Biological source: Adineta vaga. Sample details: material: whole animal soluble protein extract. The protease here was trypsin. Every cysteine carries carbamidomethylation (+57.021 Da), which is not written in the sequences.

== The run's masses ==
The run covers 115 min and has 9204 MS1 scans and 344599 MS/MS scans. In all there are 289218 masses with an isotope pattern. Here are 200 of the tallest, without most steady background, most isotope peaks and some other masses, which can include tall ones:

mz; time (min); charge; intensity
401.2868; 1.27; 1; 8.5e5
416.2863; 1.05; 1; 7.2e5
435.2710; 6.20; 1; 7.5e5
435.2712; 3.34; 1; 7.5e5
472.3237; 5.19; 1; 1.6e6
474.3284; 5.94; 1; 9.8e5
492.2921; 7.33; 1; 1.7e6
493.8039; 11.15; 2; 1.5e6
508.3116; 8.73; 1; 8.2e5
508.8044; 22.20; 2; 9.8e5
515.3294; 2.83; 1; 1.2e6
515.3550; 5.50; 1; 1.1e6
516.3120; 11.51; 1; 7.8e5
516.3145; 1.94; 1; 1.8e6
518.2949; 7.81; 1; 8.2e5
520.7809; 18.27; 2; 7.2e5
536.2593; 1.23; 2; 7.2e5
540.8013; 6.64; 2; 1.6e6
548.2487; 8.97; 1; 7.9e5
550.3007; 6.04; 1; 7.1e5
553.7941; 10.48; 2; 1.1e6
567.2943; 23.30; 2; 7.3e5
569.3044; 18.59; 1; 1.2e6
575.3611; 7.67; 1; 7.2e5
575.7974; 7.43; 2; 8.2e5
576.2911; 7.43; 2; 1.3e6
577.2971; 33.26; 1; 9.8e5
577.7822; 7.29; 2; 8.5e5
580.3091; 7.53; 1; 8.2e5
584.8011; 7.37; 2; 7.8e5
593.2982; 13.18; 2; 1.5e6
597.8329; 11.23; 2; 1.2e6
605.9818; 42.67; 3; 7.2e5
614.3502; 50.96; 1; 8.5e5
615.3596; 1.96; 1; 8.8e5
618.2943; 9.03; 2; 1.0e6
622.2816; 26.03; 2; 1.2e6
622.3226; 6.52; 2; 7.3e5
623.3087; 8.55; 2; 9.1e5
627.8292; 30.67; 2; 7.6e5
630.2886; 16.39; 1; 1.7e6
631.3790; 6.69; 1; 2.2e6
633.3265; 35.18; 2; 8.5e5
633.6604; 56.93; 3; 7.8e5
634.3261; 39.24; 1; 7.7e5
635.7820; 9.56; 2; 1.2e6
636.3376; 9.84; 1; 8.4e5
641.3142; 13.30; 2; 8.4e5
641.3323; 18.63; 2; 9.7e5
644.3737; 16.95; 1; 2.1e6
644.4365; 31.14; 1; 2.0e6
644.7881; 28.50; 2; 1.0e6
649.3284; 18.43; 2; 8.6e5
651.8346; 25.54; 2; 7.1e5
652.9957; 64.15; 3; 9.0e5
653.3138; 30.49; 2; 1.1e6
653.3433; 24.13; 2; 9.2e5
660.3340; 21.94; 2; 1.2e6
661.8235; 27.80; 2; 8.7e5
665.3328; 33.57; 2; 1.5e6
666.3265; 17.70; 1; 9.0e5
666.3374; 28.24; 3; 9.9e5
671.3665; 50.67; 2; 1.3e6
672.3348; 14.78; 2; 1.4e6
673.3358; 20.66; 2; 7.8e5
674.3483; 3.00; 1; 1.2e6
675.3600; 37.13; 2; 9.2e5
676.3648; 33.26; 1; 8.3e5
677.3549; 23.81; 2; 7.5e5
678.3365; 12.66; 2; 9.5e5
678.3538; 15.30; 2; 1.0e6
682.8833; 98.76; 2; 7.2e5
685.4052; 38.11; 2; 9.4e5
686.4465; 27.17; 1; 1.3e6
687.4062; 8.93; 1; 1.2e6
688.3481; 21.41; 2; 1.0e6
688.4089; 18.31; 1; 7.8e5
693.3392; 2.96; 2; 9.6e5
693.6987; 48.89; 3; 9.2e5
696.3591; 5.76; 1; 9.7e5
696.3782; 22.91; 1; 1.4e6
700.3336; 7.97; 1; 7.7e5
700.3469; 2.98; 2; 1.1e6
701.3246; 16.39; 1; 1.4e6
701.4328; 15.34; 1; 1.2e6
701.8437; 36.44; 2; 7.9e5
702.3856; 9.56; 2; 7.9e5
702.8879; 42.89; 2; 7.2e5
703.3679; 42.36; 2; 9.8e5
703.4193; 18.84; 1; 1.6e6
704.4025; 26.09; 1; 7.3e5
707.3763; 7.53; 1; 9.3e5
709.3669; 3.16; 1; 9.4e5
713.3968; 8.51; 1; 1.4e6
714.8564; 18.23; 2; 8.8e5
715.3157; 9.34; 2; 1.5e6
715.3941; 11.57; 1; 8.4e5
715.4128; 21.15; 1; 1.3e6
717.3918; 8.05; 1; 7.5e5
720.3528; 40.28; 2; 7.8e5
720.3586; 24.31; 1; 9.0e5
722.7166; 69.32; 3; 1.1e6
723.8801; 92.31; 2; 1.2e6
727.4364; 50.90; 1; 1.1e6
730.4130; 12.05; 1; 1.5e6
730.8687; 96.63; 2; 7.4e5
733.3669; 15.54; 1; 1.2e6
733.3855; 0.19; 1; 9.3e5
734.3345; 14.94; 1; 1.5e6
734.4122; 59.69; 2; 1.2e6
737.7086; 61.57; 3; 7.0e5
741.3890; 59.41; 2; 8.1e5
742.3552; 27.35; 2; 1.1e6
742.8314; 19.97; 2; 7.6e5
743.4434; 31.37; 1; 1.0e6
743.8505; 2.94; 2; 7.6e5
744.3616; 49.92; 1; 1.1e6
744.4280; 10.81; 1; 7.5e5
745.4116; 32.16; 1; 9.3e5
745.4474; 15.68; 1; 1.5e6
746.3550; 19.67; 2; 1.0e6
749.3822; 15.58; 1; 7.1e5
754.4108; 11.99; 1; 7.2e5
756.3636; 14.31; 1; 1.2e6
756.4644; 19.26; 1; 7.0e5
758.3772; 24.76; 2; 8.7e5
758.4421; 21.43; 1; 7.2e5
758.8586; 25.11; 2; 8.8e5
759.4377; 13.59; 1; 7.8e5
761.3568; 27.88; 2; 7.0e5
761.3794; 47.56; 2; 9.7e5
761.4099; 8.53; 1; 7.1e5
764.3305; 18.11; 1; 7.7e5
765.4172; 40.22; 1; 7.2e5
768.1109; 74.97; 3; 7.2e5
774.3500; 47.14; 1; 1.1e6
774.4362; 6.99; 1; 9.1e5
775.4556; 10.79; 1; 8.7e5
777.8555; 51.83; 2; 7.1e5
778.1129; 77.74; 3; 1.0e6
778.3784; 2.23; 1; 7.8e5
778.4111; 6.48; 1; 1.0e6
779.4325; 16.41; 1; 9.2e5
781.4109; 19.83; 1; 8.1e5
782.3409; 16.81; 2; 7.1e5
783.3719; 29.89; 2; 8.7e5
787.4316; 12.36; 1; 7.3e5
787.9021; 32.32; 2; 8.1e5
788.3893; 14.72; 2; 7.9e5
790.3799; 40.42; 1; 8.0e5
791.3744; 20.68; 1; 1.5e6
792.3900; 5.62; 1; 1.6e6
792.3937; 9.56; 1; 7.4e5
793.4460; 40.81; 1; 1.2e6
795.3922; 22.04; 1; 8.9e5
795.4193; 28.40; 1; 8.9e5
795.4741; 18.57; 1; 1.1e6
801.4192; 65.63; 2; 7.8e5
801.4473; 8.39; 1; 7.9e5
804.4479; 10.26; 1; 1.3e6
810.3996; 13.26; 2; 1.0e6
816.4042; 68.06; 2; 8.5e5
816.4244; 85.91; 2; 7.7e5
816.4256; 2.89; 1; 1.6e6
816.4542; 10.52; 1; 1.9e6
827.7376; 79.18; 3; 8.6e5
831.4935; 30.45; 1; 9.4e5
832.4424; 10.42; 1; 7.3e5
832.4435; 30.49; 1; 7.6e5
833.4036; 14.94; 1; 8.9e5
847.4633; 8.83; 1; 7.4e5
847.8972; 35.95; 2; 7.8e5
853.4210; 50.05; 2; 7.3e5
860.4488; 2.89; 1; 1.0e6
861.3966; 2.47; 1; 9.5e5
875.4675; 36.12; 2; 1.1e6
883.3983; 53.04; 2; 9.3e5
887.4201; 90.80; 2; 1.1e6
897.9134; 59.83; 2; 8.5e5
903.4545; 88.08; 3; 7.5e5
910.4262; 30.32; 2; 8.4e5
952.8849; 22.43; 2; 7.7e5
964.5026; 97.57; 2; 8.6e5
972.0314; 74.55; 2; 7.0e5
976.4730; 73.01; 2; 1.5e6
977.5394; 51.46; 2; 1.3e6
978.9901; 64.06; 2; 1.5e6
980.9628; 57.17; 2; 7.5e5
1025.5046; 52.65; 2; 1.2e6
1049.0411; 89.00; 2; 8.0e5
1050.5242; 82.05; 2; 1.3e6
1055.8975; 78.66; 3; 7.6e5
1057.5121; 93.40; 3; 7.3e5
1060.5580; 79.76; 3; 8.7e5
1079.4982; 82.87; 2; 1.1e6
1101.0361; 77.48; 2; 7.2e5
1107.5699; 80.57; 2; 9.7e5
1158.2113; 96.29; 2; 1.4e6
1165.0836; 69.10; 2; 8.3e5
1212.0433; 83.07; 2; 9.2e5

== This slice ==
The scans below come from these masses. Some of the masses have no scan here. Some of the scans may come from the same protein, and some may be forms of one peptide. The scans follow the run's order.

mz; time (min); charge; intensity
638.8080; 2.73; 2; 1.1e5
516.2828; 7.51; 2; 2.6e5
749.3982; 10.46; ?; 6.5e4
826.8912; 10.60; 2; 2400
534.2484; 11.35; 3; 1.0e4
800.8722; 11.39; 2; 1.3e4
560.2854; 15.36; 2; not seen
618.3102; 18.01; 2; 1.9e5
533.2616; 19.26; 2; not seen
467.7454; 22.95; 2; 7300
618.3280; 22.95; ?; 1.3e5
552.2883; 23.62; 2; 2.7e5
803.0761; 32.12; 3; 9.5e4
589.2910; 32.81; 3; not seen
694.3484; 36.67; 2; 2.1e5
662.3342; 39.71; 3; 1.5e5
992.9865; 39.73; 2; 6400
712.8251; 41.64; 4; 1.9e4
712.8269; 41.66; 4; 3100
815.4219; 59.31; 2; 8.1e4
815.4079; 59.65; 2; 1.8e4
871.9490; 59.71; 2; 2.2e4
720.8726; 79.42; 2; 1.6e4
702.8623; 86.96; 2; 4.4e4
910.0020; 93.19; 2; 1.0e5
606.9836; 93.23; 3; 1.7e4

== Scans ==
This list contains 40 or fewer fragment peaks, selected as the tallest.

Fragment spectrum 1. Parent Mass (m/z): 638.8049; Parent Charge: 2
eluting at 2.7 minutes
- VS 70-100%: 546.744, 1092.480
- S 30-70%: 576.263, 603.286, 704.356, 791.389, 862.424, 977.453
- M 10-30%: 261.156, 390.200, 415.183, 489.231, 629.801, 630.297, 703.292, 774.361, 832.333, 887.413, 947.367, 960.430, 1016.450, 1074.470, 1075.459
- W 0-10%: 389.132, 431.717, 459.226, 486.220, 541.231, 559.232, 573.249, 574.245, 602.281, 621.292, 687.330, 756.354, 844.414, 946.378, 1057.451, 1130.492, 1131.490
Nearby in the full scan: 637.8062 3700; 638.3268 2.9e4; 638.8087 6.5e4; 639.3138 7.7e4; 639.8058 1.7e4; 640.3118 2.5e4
Assigned peaks:
| m/z | ion |
|---|---|
| 261.156 | y2 |
| 390.200 | y3 |
| 576.263 | y5 |
| 704.356 | y6 |
| 791.389 | y7 |
| 862.424 | y8 |
| 431.717 | y8++ |
| 977.453 | y9 |
| 489.231 | y9++ |
| 1092.480 | y10 |
| 546.744 | y10++ |
| 603.286 | y11++ |
| 415.183 | b4 |
| 486.220 | b5 |
| 573.249 | b6 |
| 887.413 | b9 |
| 1016.450 | b10 |
| 1130.492 | b11 |
| 559.232 | y5-NH3 |
| 687.330 | y6-NH3 |
| 774.361 | y7-NH3 |
| 844.414 | y8-H2O |
| 960.430 | y9-NH3 |
| 1074.470 | y10-H2O |
| 1075.459 | y10-NH3 |
| 629.801 | prec-H2O++ |
| 630.297 | prec-NH3++ |
| 389.132 | DDAS internal |
| 1131.490 | b11 isotope |
Interpretation: AIDDASKGEENK (99%)

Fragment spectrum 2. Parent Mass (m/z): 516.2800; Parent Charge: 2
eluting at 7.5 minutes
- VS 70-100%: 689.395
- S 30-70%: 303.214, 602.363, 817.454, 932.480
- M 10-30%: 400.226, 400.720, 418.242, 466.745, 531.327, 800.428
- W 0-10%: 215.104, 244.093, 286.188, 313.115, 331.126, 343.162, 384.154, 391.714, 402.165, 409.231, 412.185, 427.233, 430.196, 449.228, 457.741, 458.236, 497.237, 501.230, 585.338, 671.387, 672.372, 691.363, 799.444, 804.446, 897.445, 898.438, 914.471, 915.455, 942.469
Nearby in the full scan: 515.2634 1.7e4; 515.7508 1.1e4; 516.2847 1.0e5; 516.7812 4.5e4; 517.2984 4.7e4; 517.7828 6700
Assigned peaks:
| m/z | ion |
|---|---|
| 303.214 | y2 |
| 418.242 | y3 |
| 531.327 | y4 |
| 602.363 | y5 |
| 689.395 | y6 |
| 817.454 | y7 |
| 409.231 | y7++ |
| 932.480 | y8 |
| 466.745 | y8++ |
| 215.104 | b2 |
| 343.162 | b3 |
| 430.196 | b4 |
| 501.230 | b5 |
| 286.188 | y2-NH3 |
| 400.226 | y3-H2O |
| 585.338 | y5-NH3 |
| 671.387 | y6-H2O |
| 672.372 | y6-NH3 |
| 799.444 | y7-H2O |
| 800.428 | y7-NH3 |
| 400.720 | y7-NH3++ |
| 914.471 | y8-H2O |
| 915.455 | y8-NH3 |
| 457.741 | y8-H2O++ |
| 458.236 | y8-NH3++ |
| 412.185 | b4-H2O |
| 244.093 | DQ internal |
| 313.115 | DQS-H2O internal |
| 331.126 | DQS internal |
| 402.165 | DQSA internal |
Interpretation: VDQSAIDKR (99%)

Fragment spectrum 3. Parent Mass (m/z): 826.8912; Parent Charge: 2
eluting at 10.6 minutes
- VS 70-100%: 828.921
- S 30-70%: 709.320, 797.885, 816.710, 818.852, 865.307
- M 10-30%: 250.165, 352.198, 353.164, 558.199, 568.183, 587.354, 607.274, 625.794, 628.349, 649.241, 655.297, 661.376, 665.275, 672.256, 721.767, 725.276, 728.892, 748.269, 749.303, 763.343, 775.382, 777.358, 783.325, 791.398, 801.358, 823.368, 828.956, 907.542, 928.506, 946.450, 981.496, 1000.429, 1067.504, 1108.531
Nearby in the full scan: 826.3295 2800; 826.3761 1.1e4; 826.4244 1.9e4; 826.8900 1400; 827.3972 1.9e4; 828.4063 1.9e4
Assigned peaks: none
Interpretation: no peptide assigned

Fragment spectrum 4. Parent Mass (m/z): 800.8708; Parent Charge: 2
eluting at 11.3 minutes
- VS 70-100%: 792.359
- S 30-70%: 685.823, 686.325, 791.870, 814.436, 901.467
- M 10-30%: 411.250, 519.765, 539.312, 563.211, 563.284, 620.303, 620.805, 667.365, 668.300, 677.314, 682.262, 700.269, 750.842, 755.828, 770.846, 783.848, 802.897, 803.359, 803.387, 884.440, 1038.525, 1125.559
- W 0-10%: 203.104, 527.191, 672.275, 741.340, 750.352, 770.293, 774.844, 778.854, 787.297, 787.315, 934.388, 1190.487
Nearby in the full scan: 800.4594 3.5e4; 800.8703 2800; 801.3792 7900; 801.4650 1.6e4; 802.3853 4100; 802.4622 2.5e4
Assigned peaks:
| m/z | ion |
|---|---|
| 411.250 | y3 |
| 539.312 | y4 |
| 667.365 | y5 |
| 814.436 | y6 |
| 901.467 | y7 |
| 1038.525 | y8 |
| 519.765 | y8++ |
| 1125.559 | y9 |
| 563.284 | y9++ |
| 563.211 | b5 |
| 700.269 | b6 |
| 787.297 | b7 |
| 934.388 | b8 |
| 1190.487 | b10 |
| 884.440 | y7-NH3 |
| 682.262 | b6-H2O |
| 672.275 | a6 |
| 791.870 | prec-H2O++ |
| 792.359 | prec-NH3++ |
Interpretation: NEMTSHSFQQHVR (99%)

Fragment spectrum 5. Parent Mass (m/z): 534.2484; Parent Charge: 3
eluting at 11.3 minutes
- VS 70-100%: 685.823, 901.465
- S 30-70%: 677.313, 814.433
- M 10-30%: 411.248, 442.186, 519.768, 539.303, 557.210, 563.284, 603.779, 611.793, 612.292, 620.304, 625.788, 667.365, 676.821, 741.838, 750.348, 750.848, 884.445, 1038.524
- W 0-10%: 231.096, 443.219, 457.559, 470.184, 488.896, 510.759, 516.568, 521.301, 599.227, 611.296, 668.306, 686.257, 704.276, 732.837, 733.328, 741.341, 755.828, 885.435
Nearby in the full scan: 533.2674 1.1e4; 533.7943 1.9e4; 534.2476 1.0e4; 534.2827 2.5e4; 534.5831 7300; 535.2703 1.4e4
The same neutral mass as scan 4, in a different charge state and at about the same time. The peaks in common include that scan's y3, y4, y5, y6, y7, y8, y8++ and y9++.
Assigned peaks:
| m/z | ion |
|---|---|
| 411.248 | y3 |
| 539.303 | y4 |
| 667.365 | y5 |
| 814.433 | y6 |
| 901.465 | y7 |
| 1038.524 | y8 |
| 519.768 | y8++ |
| 563.284 | y9++ |
| 884.445 | y7-NH3 |
| 510.759 | y8-H2O++ |
Interpretation: NEMTSHSFQQHVR (99%)

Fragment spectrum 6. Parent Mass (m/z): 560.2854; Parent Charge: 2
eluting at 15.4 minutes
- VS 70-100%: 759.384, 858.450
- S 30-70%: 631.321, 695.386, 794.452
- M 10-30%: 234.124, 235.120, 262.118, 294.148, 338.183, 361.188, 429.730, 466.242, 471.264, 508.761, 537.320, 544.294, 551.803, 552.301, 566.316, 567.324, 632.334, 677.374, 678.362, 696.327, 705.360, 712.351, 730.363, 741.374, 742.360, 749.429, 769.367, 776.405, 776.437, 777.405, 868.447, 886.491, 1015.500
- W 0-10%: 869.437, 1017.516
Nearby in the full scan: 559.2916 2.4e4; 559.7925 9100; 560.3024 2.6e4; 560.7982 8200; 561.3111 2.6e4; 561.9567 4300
Assigned peaks:
| m/z | ion |
|---|---|
| 294.148 | y2 |
| 544.294 | y4 |
| 631.321 | y5 |
| 759.384 | y6 |
| 858.450 | y7 |
| 429.730 | y7++ |
| 262.118 | b2 |
| 361.188 | b3 |
| 567.324 | y5-CH4SO |
| 695.386 | y6-CH4SO |
| 741.374 | y6-H2O |
| 742.360 | y6-NH3 |
| 794.452 | y7-CH4SO |
| 234.124 | a2 |
| 338.183 | SHL internal |
| 466.242 | QSHL internal |
Interpretation: NFVQSHLM(+15.99)K (99%)

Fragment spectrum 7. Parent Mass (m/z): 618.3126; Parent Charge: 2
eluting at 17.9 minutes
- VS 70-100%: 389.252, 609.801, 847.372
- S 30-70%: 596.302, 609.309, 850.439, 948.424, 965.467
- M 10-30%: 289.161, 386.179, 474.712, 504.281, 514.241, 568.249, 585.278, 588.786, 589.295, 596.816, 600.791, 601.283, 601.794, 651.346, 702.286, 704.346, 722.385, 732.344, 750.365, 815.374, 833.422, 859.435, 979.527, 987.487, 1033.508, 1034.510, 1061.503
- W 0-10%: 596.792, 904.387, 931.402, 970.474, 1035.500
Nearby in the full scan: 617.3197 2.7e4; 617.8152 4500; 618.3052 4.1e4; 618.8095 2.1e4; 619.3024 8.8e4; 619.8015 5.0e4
Assigned peaks:
| m/z | ion |
|---|---|
| 389.252 | y3 |
| 504.281 | y4 |
| 651.346 | y5 |
| 722.385 | y6 |
| 850.439 | y7 |
| 965.467 | y8 |
| 386.179 | b3 |
| 514.241 | b4 |
| 585.278 | b5 |
| 732.344 | b6 |
| 847.372 | b7 |
| 948.424 | b8 |
| 474.712 | b8++ |
| 1061.503 | b9 |
| 833.422 | y7-NH3 |
| 568.249 | b5-NH3 |
| 931.402 | b8-NH3 |
| 704.346 | a6 |
| 1033.508 | a9 |
| 609.309 | prec-H2O++ |
| 609.801 | prec-NH3++ |
| 1034.510 | a9 isotope |
Interpretation: NRDQAFDTIR (99%)

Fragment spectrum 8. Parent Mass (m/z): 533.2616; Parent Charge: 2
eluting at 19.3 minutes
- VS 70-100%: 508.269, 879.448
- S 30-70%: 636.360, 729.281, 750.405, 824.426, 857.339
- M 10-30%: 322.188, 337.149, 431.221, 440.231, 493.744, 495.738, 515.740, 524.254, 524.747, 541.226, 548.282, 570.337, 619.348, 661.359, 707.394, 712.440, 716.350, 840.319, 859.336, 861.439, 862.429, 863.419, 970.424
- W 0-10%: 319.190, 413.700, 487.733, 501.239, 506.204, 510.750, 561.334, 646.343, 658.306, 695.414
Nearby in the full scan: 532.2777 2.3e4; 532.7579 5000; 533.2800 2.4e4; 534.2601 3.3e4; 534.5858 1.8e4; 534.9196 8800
Assigned peaks:
| m/z | ion |
|---|---|
| 322.188 | y2 |
| 508.269 | y3 |
| 636.360 | y4 |
| 750.405 | y5 |
| 879.448 | y6 |
| 440.231 | y6++ |
| 861.439 | y6-H2O |
| 862.429 | y6-NH3 |
| 431.221 | y6-H2O++ |
| 495.738 | y7-H2O++ |
| 541.226 | b5-NH3 |
| 524.254 | prec-H2O++ |
| 524.747 | prec-NH3++ |
Interpretation: GEENKWFR (99%)

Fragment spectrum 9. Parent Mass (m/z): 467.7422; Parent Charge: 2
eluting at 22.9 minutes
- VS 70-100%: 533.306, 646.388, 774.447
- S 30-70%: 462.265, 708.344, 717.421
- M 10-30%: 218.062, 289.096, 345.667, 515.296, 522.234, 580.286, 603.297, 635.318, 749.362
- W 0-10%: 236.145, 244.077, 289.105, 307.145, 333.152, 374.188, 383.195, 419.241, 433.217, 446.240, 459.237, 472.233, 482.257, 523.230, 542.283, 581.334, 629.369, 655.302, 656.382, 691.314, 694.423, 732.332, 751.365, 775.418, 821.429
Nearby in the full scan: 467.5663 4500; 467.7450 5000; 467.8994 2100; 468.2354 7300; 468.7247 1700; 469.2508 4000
Assigned peaks:
| m/z | ion |
|---|---|
| 462.265 | y4 |
| 533.306 | y5 |
| 646.388 | y6 |
| 717.421 | y7 |
| 774.447 | y8 |
| 218.062 | b2 |
| 289.096 | b3 |
| 515.296 | y5-H2O |
| 629.369 | y6-NH3 |
| 459.237 | prec-NH3++ |
Interpretation: CGALASLSR (95%)

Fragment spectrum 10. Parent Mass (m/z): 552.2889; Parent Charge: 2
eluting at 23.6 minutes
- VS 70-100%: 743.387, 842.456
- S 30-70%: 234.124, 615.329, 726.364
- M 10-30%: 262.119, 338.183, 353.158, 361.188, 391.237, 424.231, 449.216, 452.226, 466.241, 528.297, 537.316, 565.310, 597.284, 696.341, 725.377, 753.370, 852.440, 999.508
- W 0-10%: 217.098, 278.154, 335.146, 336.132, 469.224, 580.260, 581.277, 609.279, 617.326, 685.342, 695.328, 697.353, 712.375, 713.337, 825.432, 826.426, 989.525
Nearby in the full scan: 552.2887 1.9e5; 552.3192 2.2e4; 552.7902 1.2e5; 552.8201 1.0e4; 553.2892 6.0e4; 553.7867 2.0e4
Against scan 6, this peptide measures about 15.99 Da lighter. The peaks in common include that scan's b2 and b3. Shifted by that mass: that scan's y2 to 278.154, y4 to 528.297, y5 to 615.329, y6 to 743.387, y7 to 842.456.
Assigned peaks:
| m/z | ion |
|---|---|
| 278.154 | y2 |
| 391.237 | y3 |
| 528.297 | y4 |
| 615.329 | y5 |
| 743.387 | y6 |
| 842.456 | y7 |
| 989.525 | y8 |
| 262.119 | b2 |
| 361.188 | b3 |
| 713.337 | b6 |
| 826.426 | b7 |
| 725.377 | y6-H2O |
| 726.364 | y6-NH3 |
| 825.432 | y7-NH3 |
| 695.328 | b6-H2O |
| 234.124 | a2 |
| 685.342 | a6 |
| 335.146 | QSH-H2O internal |
| 338.183 | SHL internal |
| 353.158 | QSH internal |
| 452.226 | VQSH internal |
| 466.241 | QSHL internal |
| 469.224 | SHLM internal |
Interpretation: NFVQSHLMK (99%)

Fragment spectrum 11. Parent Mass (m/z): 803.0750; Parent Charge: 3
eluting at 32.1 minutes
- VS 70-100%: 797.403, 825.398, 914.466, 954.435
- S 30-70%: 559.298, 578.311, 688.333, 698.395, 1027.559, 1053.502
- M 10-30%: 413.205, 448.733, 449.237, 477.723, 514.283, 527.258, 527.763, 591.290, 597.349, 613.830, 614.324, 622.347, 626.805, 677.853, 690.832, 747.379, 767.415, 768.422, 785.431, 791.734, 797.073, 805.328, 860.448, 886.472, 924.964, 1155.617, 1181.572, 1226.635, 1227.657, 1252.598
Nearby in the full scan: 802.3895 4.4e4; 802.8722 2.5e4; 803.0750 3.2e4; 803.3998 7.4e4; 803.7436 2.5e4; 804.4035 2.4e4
Assigned peaks: none
Interpretation: unidentified

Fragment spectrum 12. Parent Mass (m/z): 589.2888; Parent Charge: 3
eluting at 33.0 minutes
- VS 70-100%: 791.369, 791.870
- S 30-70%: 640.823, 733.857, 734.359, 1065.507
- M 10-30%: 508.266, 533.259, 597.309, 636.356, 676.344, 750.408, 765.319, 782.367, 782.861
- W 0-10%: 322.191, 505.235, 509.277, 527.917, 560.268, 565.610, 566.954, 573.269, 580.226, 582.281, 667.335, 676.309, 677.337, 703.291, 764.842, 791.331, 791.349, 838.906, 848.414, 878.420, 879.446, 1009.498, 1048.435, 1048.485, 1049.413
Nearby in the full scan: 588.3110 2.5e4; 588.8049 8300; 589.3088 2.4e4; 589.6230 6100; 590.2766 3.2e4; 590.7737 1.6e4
Against scan 1, this peptide measures about 489.25 Da heavier. Moved by the same mass, divided by the ion's charge: that scan's y2 to 750.408 (y5 here), y3 to 879.446 (y6 here), y5 to 1065.507 (y8 here), y8++ to 676.344 (y11++ here), y9++ to 733.857 (y12++ here).
Assigned peaks:
| m/z | ion |
|---|---|
| 322.191 | y2 |
| 508.266 | y3 |
| 636.356 | y4 |
| 750.408 | y5 |
| 879.446 | y6 |
| 1065.507 | y8 |
| 533.259 | y8++ |
| 597.309 | y9++ |
| 640.823 | y10++ |
| 676.344 | y11++ |
| 733.857 | y12++ |
| 791.369 | y13++ |
| 527.917 | y13+++ |
| 565.610 | y14+++ |
| 1048.485 | y8-NH3 |
| 667.335 | y11-H2O++ |
| 782.367 | y13-H2O++ |
| 782.861 | y13-NH3++ |
| 838.906 | y14-H2O++ |
| 734.359 | y12++ isotope |
| 791.870 | y13++ isotope |
Interpretation: AIDDASKGEENKWFR (99%)

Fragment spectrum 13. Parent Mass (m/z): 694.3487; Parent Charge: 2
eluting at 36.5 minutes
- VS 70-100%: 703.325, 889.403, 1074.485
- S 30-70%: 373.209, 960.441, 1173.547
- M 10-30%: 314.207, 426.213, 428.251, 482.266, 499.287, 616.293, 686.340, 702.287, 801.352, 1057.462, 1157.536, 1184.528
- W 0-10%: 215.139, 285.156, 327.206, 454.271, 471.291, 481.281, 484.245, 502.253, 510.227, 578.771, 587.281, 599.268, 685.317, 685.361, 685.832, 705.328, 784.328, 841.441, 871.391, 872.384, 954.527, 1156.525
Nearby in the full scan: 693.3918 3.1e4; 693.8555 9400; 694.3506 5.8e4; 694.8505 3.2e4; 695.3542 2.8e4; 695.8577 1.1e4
Assigned peaks:
| m/z | ion |
|---|---|
| 373.209 | y3 |
| 502.253 | y4 |
| 616.293 | y5 |
| 703.325 | y6 |
| 889.403 | y7 |
| 960.441 | y8 |
| 1074.485 | y9 |
| 1173.547 | y10 |
| 587.281 | y10++ |
| 215.139 | b2 |
| 314.207 | b3 |
| 428.251 | b4 |
| 499.287 | b5 |
| 685.361 | b6 |
| 484.245 | y4-H2O |
| 599.268 | y5-NH3 |
| 685.317 | y6-H2O |
| 871.391 | y7-H2O |
| 872.384 | y7-NH3 |
| 1057.462 | y9-NH3 |
| 1156.525 | y10-NH3 |
| 578.771 | y10-NH3++ |
| 481.281 | b5-H2O |
| 482.266 | b5-NH3 |
| 471.291 | a5 |
| 685.832 | prec-NH3++ |
| 285.156 | VNA internal |
Interpretation: TIVNAWSNEPEK (99%)

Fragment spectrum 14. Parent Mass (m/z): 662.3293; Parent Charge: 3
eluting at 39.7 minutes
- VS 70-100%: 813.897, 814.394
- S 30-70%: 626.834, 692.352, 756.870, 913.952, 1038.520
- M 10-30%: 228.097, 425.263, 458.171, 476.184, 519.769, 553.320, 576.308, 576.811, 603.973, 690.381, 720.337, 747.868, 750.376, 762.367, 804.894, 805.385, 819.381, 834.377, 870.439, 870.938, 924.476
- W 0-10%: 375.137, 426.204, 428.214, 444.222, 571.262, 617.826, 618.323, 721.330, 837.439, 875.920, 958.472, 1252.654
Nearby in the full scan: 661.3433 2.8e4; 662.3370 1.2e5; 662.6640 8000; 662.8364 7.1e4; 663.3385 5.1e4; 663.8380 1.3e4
Assigned peaks:
| m/z | ion |
|---|---|
| 425.263 | y3 |
| 553.320 | y4 |
| 690.381 | y5 |
| 837.439 | y6 |
| 924.476 | y7 |
| 1038.520 | y8 |
| 519.769 | y8++ |
| 576.308 | y9++ |
| 1252.654 | y10 |
| 626.834 | y10++ |
| 692.352 | y11++ |
| 756.870 | y12++ |
| 813.897 | y13++ |
| 870.439 | y14++ |
| 913.952 | y15++ |
| 834.377 | b8 |
| 617.826 | y10-H2O++ |
| 618.323 | y10-NH3++ |
| 747.868 | y12-H2O++ |
| 804.894 | y13-H2O++ |
| 805.385 | y13-NH3++ |
| 228.097 | b3-H2O |
| 476.184 | NEMT internal |
| 814.394 | y13++ isotope |
| 870.938 | y14++ isotope |
Interpretation: ASSINEMTLNSFHQHIR (50%); or ASSINEMTINSFHQHIR (50%)

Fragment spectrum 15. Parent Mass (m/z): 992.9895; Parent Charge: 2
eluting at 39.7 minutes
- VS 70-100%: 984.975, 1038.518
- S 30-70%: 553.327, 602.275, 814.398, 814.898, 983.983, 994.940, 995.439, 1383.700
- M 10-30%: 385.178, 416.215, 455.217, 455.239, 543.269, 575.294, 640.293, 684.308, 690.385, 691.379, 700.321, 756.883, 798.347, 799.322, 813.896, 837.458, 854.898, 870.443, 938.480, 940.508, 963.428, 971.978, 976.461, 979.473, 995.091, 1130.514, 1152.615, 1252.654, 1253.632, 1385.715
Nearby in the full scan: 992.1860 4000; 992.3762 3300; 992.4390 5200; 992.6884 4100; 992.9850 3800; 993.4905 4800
Assigned peaks:
| m/z | ion |
|---|---|
| 553.327 | y4 |
| 690.385 | y5 |
| 837.458 | y6 |
| 1038.518 | y8 |
| 1252.654 | y10 |
| 1383.700 | y11 |
| 756.883 | y12++ |
| 813.896 | y13++ |
| 870.443 | y14++ |
| 602.275 | b6 |
| 455.217 | b5-H2O |
| 1130.514 | b11-H2O |
| 983.983 | prec-H2O++ |
| 416.215 | TLNS internal |
Interpretation: ASSINEMTLNSFHQHIR (50%); or ASSINEMTINSFHQHIR (50%)

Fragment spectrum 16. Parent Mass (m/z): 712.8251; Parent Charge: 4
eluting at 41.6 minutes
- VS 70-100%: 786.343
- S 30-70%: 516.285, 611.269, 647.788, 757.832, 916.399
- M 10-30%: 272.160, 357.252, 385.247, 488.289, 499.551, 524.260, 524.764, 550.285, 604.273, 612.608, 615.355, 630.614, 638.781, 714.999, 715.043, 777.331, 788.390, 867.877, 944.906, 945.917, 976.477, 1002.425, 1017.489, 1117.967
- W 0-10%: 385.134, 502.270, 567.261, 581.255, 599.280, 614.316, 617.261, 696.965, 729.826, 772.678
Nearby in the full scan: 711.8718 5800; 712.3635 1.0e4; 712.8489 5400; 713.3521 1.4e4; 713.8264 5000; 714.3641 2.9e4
Assigned peaks:
| m/z | ion |
|---|---|
| 550.285 | y4 |
| 788.390 | y6 |
| 976.477 | y8 |
| 524.260 | y9++ |
| 604.273 | y10++ |
| 647.788 | y11++ |
| 757.832 | y13++ |
| 786.343 | y14++ |
| 867.877 | y15++ |
| 916.399 | y16++ |
| 611.269 | y16+++ |
| 944.906 | y17++ |
| 1002.425 | y18++ |
| 272.160 | b3 |
| 385.247 | b4 |
| 516.285 | b5 |
| 615.355 | b6 |
| 1017.489 | b10 |
| 638.781 | y11-H2O++ |
| 777.331 | y14-H2O++ |
| 357.252 | a4 |
| 488.289 | a5 |
| 524.764 | y9++ isotope |
Interpretation: TGLIMVETDGPYGGYSCASTTHTHHR (99%)

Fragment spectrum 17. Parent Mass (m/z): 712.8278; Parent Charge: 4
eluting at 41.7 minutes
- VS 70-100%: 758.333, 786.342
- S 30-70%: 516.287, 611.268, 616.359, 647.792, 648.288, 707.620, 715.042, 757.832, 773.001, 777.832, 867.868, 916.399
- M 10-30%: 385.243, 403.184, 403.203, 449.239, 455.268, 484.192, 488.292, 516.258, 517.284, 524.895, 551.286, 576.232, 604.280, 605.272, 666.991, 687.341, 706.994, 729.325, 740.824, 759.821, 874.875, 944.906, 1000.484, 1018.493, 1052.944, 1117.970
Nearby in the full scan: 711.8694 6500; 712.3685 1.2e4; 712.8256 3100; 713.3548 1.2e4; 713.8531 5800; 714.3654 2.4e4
Same precursor as scan 16 and at about the same time. The peaks in common include that scan's y10++, y11++, y13++, y14++, y15++, y16++, y16+++ and y17++.
Assigned peaks:
| m/z | ion |
|---|---|
| 449.239 | y3 |
| 687.341 | y5 |
| 604.280 | y10++ |
| 403.184 | y10+++ |
| 647.792 | y11++ |
| 729.325 | y12++ |
| 757.832 | y13++ |
| 786.342 | y14++ |
| 867.868 | y15++ |
| 916.399 | y16++ |
| 611.268 | y16+++ |
| 944.906 | y17++ |
| 1052.944 | y19++ |
| 385.243 | b4 |
| 516.287 | b5 |
| 777.832 | y14-NH3++ |
| 488.292 | a5 |
| 648.288 | y11++ isotope |
| 758.333 | y13++ isotope |
Interpretation: TGLIMVETDGPYGGYSCASTTHTHHR (99%)

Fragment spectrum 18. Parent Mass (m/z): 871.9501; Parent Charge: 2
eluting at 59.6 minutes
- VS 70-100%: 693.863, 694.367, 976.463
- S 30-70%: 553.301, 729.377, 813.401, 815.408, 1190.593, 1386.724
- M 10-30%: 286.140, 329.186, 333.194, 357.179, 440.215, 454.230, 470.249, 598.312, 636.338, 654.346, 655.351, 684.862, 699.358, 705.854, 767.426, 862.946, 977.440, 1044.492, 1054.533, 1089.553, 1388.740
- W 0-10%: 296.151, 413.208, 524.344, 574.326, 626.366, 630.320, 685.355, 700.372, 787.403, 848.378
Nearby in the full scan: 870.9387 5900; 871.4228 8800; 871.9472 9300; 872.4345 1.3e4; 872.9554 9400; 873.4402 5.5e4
Assigned peaks:
| m/z | ion |
|---|---|
| 333.194 | y2 |
| 470.249 | y3 |
| 598.312 | y4 |
| 699.358 | y5 |
| 813.401 | y6 |
| 976.463 | y7 |
| 1089.553 | y8 |
| 1190.593 | y9 |
| 1386.724 | y11 |
| 693.863 | y11++ |
| 729.377 | y12++ |
| 815.408 | y14++ |
| 286.140 | b3 |
| 357.179 | b4 |
| 454.230 | b5 |
| 553.301 | b6 |
| 654.346 | b7 |
| 767.426 | b8 |
| 705.854 | b13++ |
| 684.862 | y11-H2O++ |
| 685.355 | y11-NH3++ |
| 636.338 | b7-H2O |
| 862.946 | prec-H2O++ |
| 574.326 | PVTIY internal |
| 694.367 | y11++ isotope |
Interpretation: IGDAPVTIYNTQHWK (99%)

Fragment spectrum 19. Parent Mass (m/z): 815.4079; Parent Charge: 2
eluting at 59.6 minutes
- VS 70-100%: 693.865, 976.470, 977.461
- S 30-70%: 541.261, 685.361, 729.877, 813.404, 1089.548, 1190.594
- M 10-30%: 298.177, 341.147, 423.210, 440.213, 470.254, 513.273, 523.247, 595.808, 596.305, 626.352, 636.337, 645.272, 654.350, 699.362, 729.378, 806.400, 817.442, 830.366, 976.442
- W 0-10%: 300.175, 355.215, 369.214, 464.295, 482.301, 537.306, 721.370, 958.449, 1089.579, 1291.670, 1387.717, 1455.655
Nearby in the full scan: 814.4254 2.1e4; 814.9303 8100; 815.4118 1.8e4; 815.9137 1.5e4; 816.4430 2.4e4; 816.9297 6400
Compared with scan 18, the neutral mass is about 113.08 Da lighter. Shared peaks include scan 18's y3, y5, y6, y7, y8, y9, y11++ and y12++. Shifted by that mass: that scan's b5 to 341.147 (b4 here), b6 to 440.213 (b5 here), b7 to 541.261 (b6 here), b8 to 654.350 (b7 here).
Assigned peaks:
| m/z | ion |
|---|---|
| 470.254 | y3 |
| 699.362 | y5 |
| 813.404 | y6 |
| 976.470 | y7 |
| 1089.548 | y8 |
| 1190.594 | y9 |
| 595.808 | y9++ |
| 693.865 | y11++ |
| 729.378 | y12++ |
| 341.147 | b4 |
| 440.213 | b5 |
| 541.261 | b6 |
| 654.350 | b7 |
| 958.449 | y7-H2O |
| 685.361 | y11-NH3++ |
| 523.247 | b6-H2O |
| 636.337 | b7-H2O |
| 626.352 | a7 |
| 806.400 | prec-H2O++ |
| 298.177 | PVT internal |
| 369.214 | APVT internal |
| 596.305 | y9++ isotope |
Interpretation: GDAPVTIYNTQHWK (99%)

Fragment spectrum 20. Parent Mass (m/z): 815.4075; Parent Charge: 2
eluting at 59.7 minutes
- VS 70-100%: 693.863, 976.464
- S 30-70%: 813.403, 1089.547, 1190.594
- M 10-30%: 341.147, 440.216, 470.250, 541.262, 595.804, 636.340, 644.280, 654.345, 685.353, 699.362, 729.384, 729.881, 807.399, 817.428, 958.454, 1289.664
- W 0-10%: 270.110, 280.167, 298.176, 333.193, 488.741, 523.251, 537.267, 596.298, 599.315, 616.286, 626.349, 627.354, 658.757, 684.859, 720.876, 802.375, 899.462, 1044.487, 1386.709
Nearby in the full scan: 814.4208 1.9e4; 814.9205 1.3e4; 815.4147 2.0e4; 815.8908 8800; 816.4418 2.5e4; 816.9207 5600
Same precursor as scan 19 and at about the same time. Recurring here: that scan's y5, y6, y7, y8, y9, y9++, y11++ and y12++.
Assigned peaks:
| m/z | ion |
|---|---|
| 333.193 | y2 |
| 470.250 | y3 |
| 699.362 | y5 |
| 813.403 | y6 |
| 976.464 | y7 |
| 488.741 | y7++ |
| 1089.547 | y8 |
| 1190.594 | y9 |
| 595.804 | y9++ |
| 1289.664 | y10 |
| 1386.709 | y11 |
| 693.863 | y11++ |
| 729.384 | y12++ |
| 341.147 | b4 |
| 440.216 | b5 |
| 541.262 | b6 |
| 654.345 | b7 |
| 958.454 | y7-H2O |
| 684.859 | y11-H2O++ |
| 685.353 | y11-NH3++ |
| 720.876 | y12-NH3++ |
| 523.251 | b6-H2O |
| 636.340 | b7-H2O |
| 626.349 | a7 |
| 280.167 | PVT-H2O internal |
| 298.176 | PVT internal |
| 729.881 | y12++ isotope |
Interpretation: GDAPVTIYNTQHWK (99%)

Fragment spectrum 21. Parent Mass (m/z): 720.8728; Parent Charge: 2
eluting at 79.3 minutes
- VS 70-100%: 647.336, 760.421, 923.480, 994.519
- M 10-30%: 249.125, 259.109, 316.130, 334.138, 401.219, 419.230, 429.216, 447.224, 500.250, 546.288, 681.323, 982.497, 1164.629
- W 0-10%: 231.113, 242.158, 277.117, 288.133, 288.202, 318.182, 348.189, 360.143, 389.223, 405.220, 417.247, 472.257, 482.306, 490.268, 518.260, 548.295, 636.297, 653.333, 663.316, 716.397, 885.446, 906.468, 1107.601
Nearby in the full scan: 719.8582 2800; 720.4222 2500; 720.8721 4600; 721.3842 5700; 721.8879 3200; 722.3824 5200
Assigned peaks:
| m/z | ion |
|---|---|
| 288.202 | y2 |
| 417.247 | y3 |
| 546.288 | y4 |
| 647.336 | y5 |
| 760.421 | y6 |
| 923.480 | y7 |
| 994.519 | y8 |
| 1107.601 | y9 |
| 1164.629 | y10 |
| 277.117 | b2 |
| 334.138 | b3 |
| 447.224 | b4 |
| 518.260 | b5 |
| 681.323 | b6 |
| 259.109 | b2-H2O |
| 316.130 | b3-H2O |
| 429.216 | b4-H2O |
| 500.250 | b5-H2O |
| 663.316 | b6-H2O |
| 249.125 | a2 |
| 419.230 | a4 |
| 490.268 | a5 |
| 653.333 | a6 |
| 318.182 | FGI internal |
| 348.189 | IAY internal |
Interpretation: EFGIAYITEEIR (99%)

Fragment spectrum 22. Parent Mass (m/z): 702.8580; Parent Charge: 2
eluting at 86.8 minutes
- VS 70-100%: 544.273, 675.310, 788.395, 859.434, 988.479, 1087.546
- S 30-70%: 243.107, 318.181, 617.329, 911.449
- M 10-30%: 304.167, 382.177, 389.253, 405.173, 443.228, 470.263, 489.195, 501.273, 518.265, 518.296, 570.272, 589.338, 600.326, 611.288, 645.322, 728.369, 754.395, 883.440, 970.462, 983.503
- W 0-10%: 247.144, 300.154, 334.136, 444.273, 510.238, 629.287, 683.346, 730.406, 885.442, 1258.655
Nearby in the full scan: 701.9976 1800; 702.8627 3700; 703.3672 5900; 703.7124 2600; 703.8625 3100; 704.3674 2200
Assigned peaks: none
Interpretation: no confident match

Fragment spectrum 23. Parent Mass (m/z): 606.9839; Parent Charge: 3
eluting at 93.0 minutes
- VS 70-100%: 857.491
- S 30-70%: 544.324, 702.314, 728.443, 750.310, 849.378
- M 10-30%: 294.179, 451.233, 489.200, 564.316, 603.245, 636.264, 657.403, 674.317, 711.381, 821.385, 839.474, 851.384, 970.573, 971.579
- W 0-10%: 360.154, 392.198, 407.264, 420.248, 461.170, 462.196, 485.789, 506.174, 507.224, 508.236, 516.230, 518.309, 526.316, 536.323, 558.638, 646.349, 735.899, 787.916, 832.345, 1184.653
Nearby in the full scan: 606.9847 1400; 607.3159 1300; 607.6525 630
Assigned peaks:
| m/z | ion |
|---|---|
| 294.179 | y2 |
| 407.264 | y3 |
| 544.324 | y4 |
| 657.403 | y5 |
| 728.443 | y6 |
| 857.491 | y7 |
| 970.573 | y8 |
| 485.789 | y8++ |
| 787.916 | y13++ |
| 392.198 | b3 |
| 507.224 | b4 |
| 636.264 | b5 |
| 750.310 | b6 |
| 849.378 | b7 |
| 839.474 | y7-H2O |
| 420.248 | y7-H2O++ |
| 526.316 | y9-H2O++ |
| 832.345 | b7-NH3 |
| 821.385 | a7 |
| 360.154 | PFD internal |
| 451.233 | EAIH internal |
| 489.200 | PFDE internal |
| 603.245 | PFDEN internal |
| 702.314 | PFDENV internal |
Interpretation: FPFDENVIEAIHLFK (50%); or FPFDENVLEALHLFK (50%)

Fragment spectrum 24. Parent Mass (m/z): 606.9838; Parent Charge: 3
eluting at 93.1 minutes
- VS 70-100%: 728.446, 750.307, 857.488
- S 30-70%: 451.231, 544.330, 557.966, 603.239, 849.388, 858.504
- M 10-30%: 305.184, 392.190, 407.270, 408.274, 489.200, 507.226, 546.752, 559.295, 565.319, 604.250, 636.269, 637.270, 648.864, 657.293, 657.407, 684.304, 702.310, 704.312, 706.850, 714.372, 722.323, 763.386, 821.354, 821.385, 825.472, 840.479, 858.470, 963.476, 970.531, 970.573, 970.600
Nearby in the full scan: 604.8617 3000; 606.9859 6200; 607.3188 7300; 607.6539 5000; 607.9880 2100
Assigned peaks:
| m/z | ion |
|---|---|
| 407.270 | y3 |
| 544.330 | y4 |
| 657.407 | y5 |
| 728.446 | y6 |
| 857.488 | y7 |
| 970.573 | y8 |
| 714.372 | y12++ |
| 557.966 | y14+++ |
| 392.190 | b3 |
| 507.226 | b4 |
| 636.269 | b5 |
| 750.307 | b6 |
| 849.388 | b7 |
| 706.850 | b12++ |
| 763.386 | b13++ |
| 821.385 | a7 |
| 451.231 | EAIH internal |
| 489.200 | PFDE internal |
| 603.239 | PFDEN internal |
| 702.310 | PFDENV internal |
Interpretation: FPFDENVIEAIHLFK (45%); or FPFDENVLEALHLFK (45%)

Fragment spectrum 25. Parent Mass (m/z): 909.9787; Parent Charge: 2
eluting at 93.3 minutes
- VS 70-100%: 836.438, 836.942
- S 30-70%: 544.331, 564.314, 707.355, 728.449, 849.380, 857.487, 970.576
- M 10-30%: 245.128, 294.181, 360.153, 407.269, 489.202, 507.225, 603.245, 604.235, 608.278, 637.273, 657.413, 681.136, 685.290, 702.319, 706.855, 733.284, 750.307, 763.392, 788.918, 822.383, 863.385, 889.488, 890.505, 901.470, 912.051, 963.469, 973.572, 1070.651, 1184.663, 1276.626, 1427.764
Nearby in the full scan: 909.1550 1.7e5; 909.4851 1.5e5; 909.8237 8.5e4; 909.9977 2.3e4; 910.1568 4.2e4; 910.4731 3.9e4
Assigned peaks:
| m/z | ion |
|---|---|
| 294.181 | y2 |
| 407.269 | y3 |
| 544.331 | y4 |
| 657.413 | y5 |
| 728.449 | y6 |
| 857.487 | y7 |
| 970.576 | y8 |
| 1427.764 | y12 |
| 836.438 | y14++ |
| 245.128 | b2 |
| 507.225 | b4 |
| 750.307 | b6 |
| 849.380 | b7 |
| 706.855 | b12++ |
| 763.392 | b13++ |
| 733.284 | b6-NH3 |
| 901.470 | prec-NH3++ |
| 489.202 | PFDE internal |
| 603.245 | PFDEN internal |
| 707.355 | b12++ isotope |
| 836.942 | y14++ isotope |
Interpretation: FPFDENVIEAIHLFK (50%); or FPFDENVLEALHLFK (50%)

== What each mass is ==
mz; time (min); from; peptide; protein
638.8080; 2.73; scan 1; AIDDASKGEENK; Vitellogenin domain-containing protein (A0A813TAS0)
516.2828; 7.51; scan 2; VDQSAIDKR; Vitellogenin domain-containing protein (A0A813TAS0)
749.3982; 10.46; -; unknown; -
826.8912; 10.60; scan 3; unknown; -
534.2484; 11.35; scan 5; NEMTSHSFQQHVR; a variant or close relative of Twinfilin (A0A813RFP1)
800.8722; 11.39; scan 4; NEMTSHSFQQHVR; a variant or close relative of Twinfilin (A0A813RFP1)
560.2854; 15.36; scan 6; NFVQSHLM(+15.99)K; Vitellogenin domain-containing protein (A0A813TAS0)
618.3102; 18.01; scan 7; NRDQAFDTIR; Vitellogenin domain-containing protein (A0A813TAS0)
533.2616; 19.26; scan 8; GEENKWFR; Vitellogenin domain-containing protein (A0A813TAS0)
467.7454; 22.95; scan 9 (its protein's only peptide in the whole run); CGALASLSR; Carboxypeptidase Q (A0A814EA71) (rests on one peptide)
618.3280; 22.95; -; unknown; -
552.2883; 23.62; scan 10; NFVQSHLMK; Vitellogenin domain-containing protein (A0A813TAS0)
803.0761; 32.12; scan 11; unknown; -
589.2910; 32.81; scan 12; AIDDASKGEENKWFR; Vitellogenin domain-containing protein (A0A813TAS0)
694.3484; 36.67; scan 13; TIVNAWSNEPEK; Vitellogenin domain-containing protein (A0A813TAS0)
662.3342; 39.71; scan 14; ASSINEMTLNSFHQHIR (I or L uncertain); Twinfilin (A0A813RFP1)
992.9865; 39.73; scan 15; ASSINEMTLNSFHQHIR (I or L uncertain); Twinfilin (A0A813RFP1)
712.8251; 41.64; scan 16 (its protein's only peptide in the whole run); TGLIMVETDGPYGGYSCASTTHTHHR; Uncharacterized protein (A0A818HWR7) (rests on one peptide)
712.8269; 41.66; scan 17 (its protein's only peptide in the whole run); TGLIMVETDGPYGGYSCASTTHTHHR; Uncharacterized protein (A0A818HWR7) (rests on one peptide)
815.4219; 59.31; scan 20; GDAPVTIYNTQHWK; Vitellogenin domain-containing protein (A0A813TAS0)
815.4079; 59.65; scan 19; GDAPVTIYNTQHWK; Vitellogenin domain-containing protein (A0A813TAS0)
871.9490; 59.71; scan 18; IGDAPVTIYNTQHWK; Vitellogenin domain-containing protein (A0A813TAS0)
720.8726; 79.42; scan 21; EFGIAYITEEIR; Twinfilin (A0A813RFP1)
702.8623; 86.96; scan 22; unknown; -
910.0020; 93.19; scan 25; FPFDENVIEAIHLFK (I or L uncertain); Twinfilin (A0A813RFP1)
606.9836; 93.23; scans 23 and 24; FPFDENVIEAIHLFK (I or L uncertain); Twinfilin (A0A813RFP1)

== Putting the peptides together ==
- Scans 1, 2, 6, 7, 8, 10, 12, 13, 18, 19 and 20: 9 peptides of Vitellogenin domain-containing protein (XAT740_LOCUS3252, A0A813TAS0, Adineta ricciae). These scans cover residues 2398-2412, 2503-2511, 2542-2553, 2643-2651, 2680-2694 and 2795-2804 of its 3015 residues.
- Scans 4, 5, 14, 15, 21, 23, 24 and 25: 4 peptides of Twinfilin (EDS130_LOCUS6248, A0A813RFP1, Adineta ricciae) or of its close relatives.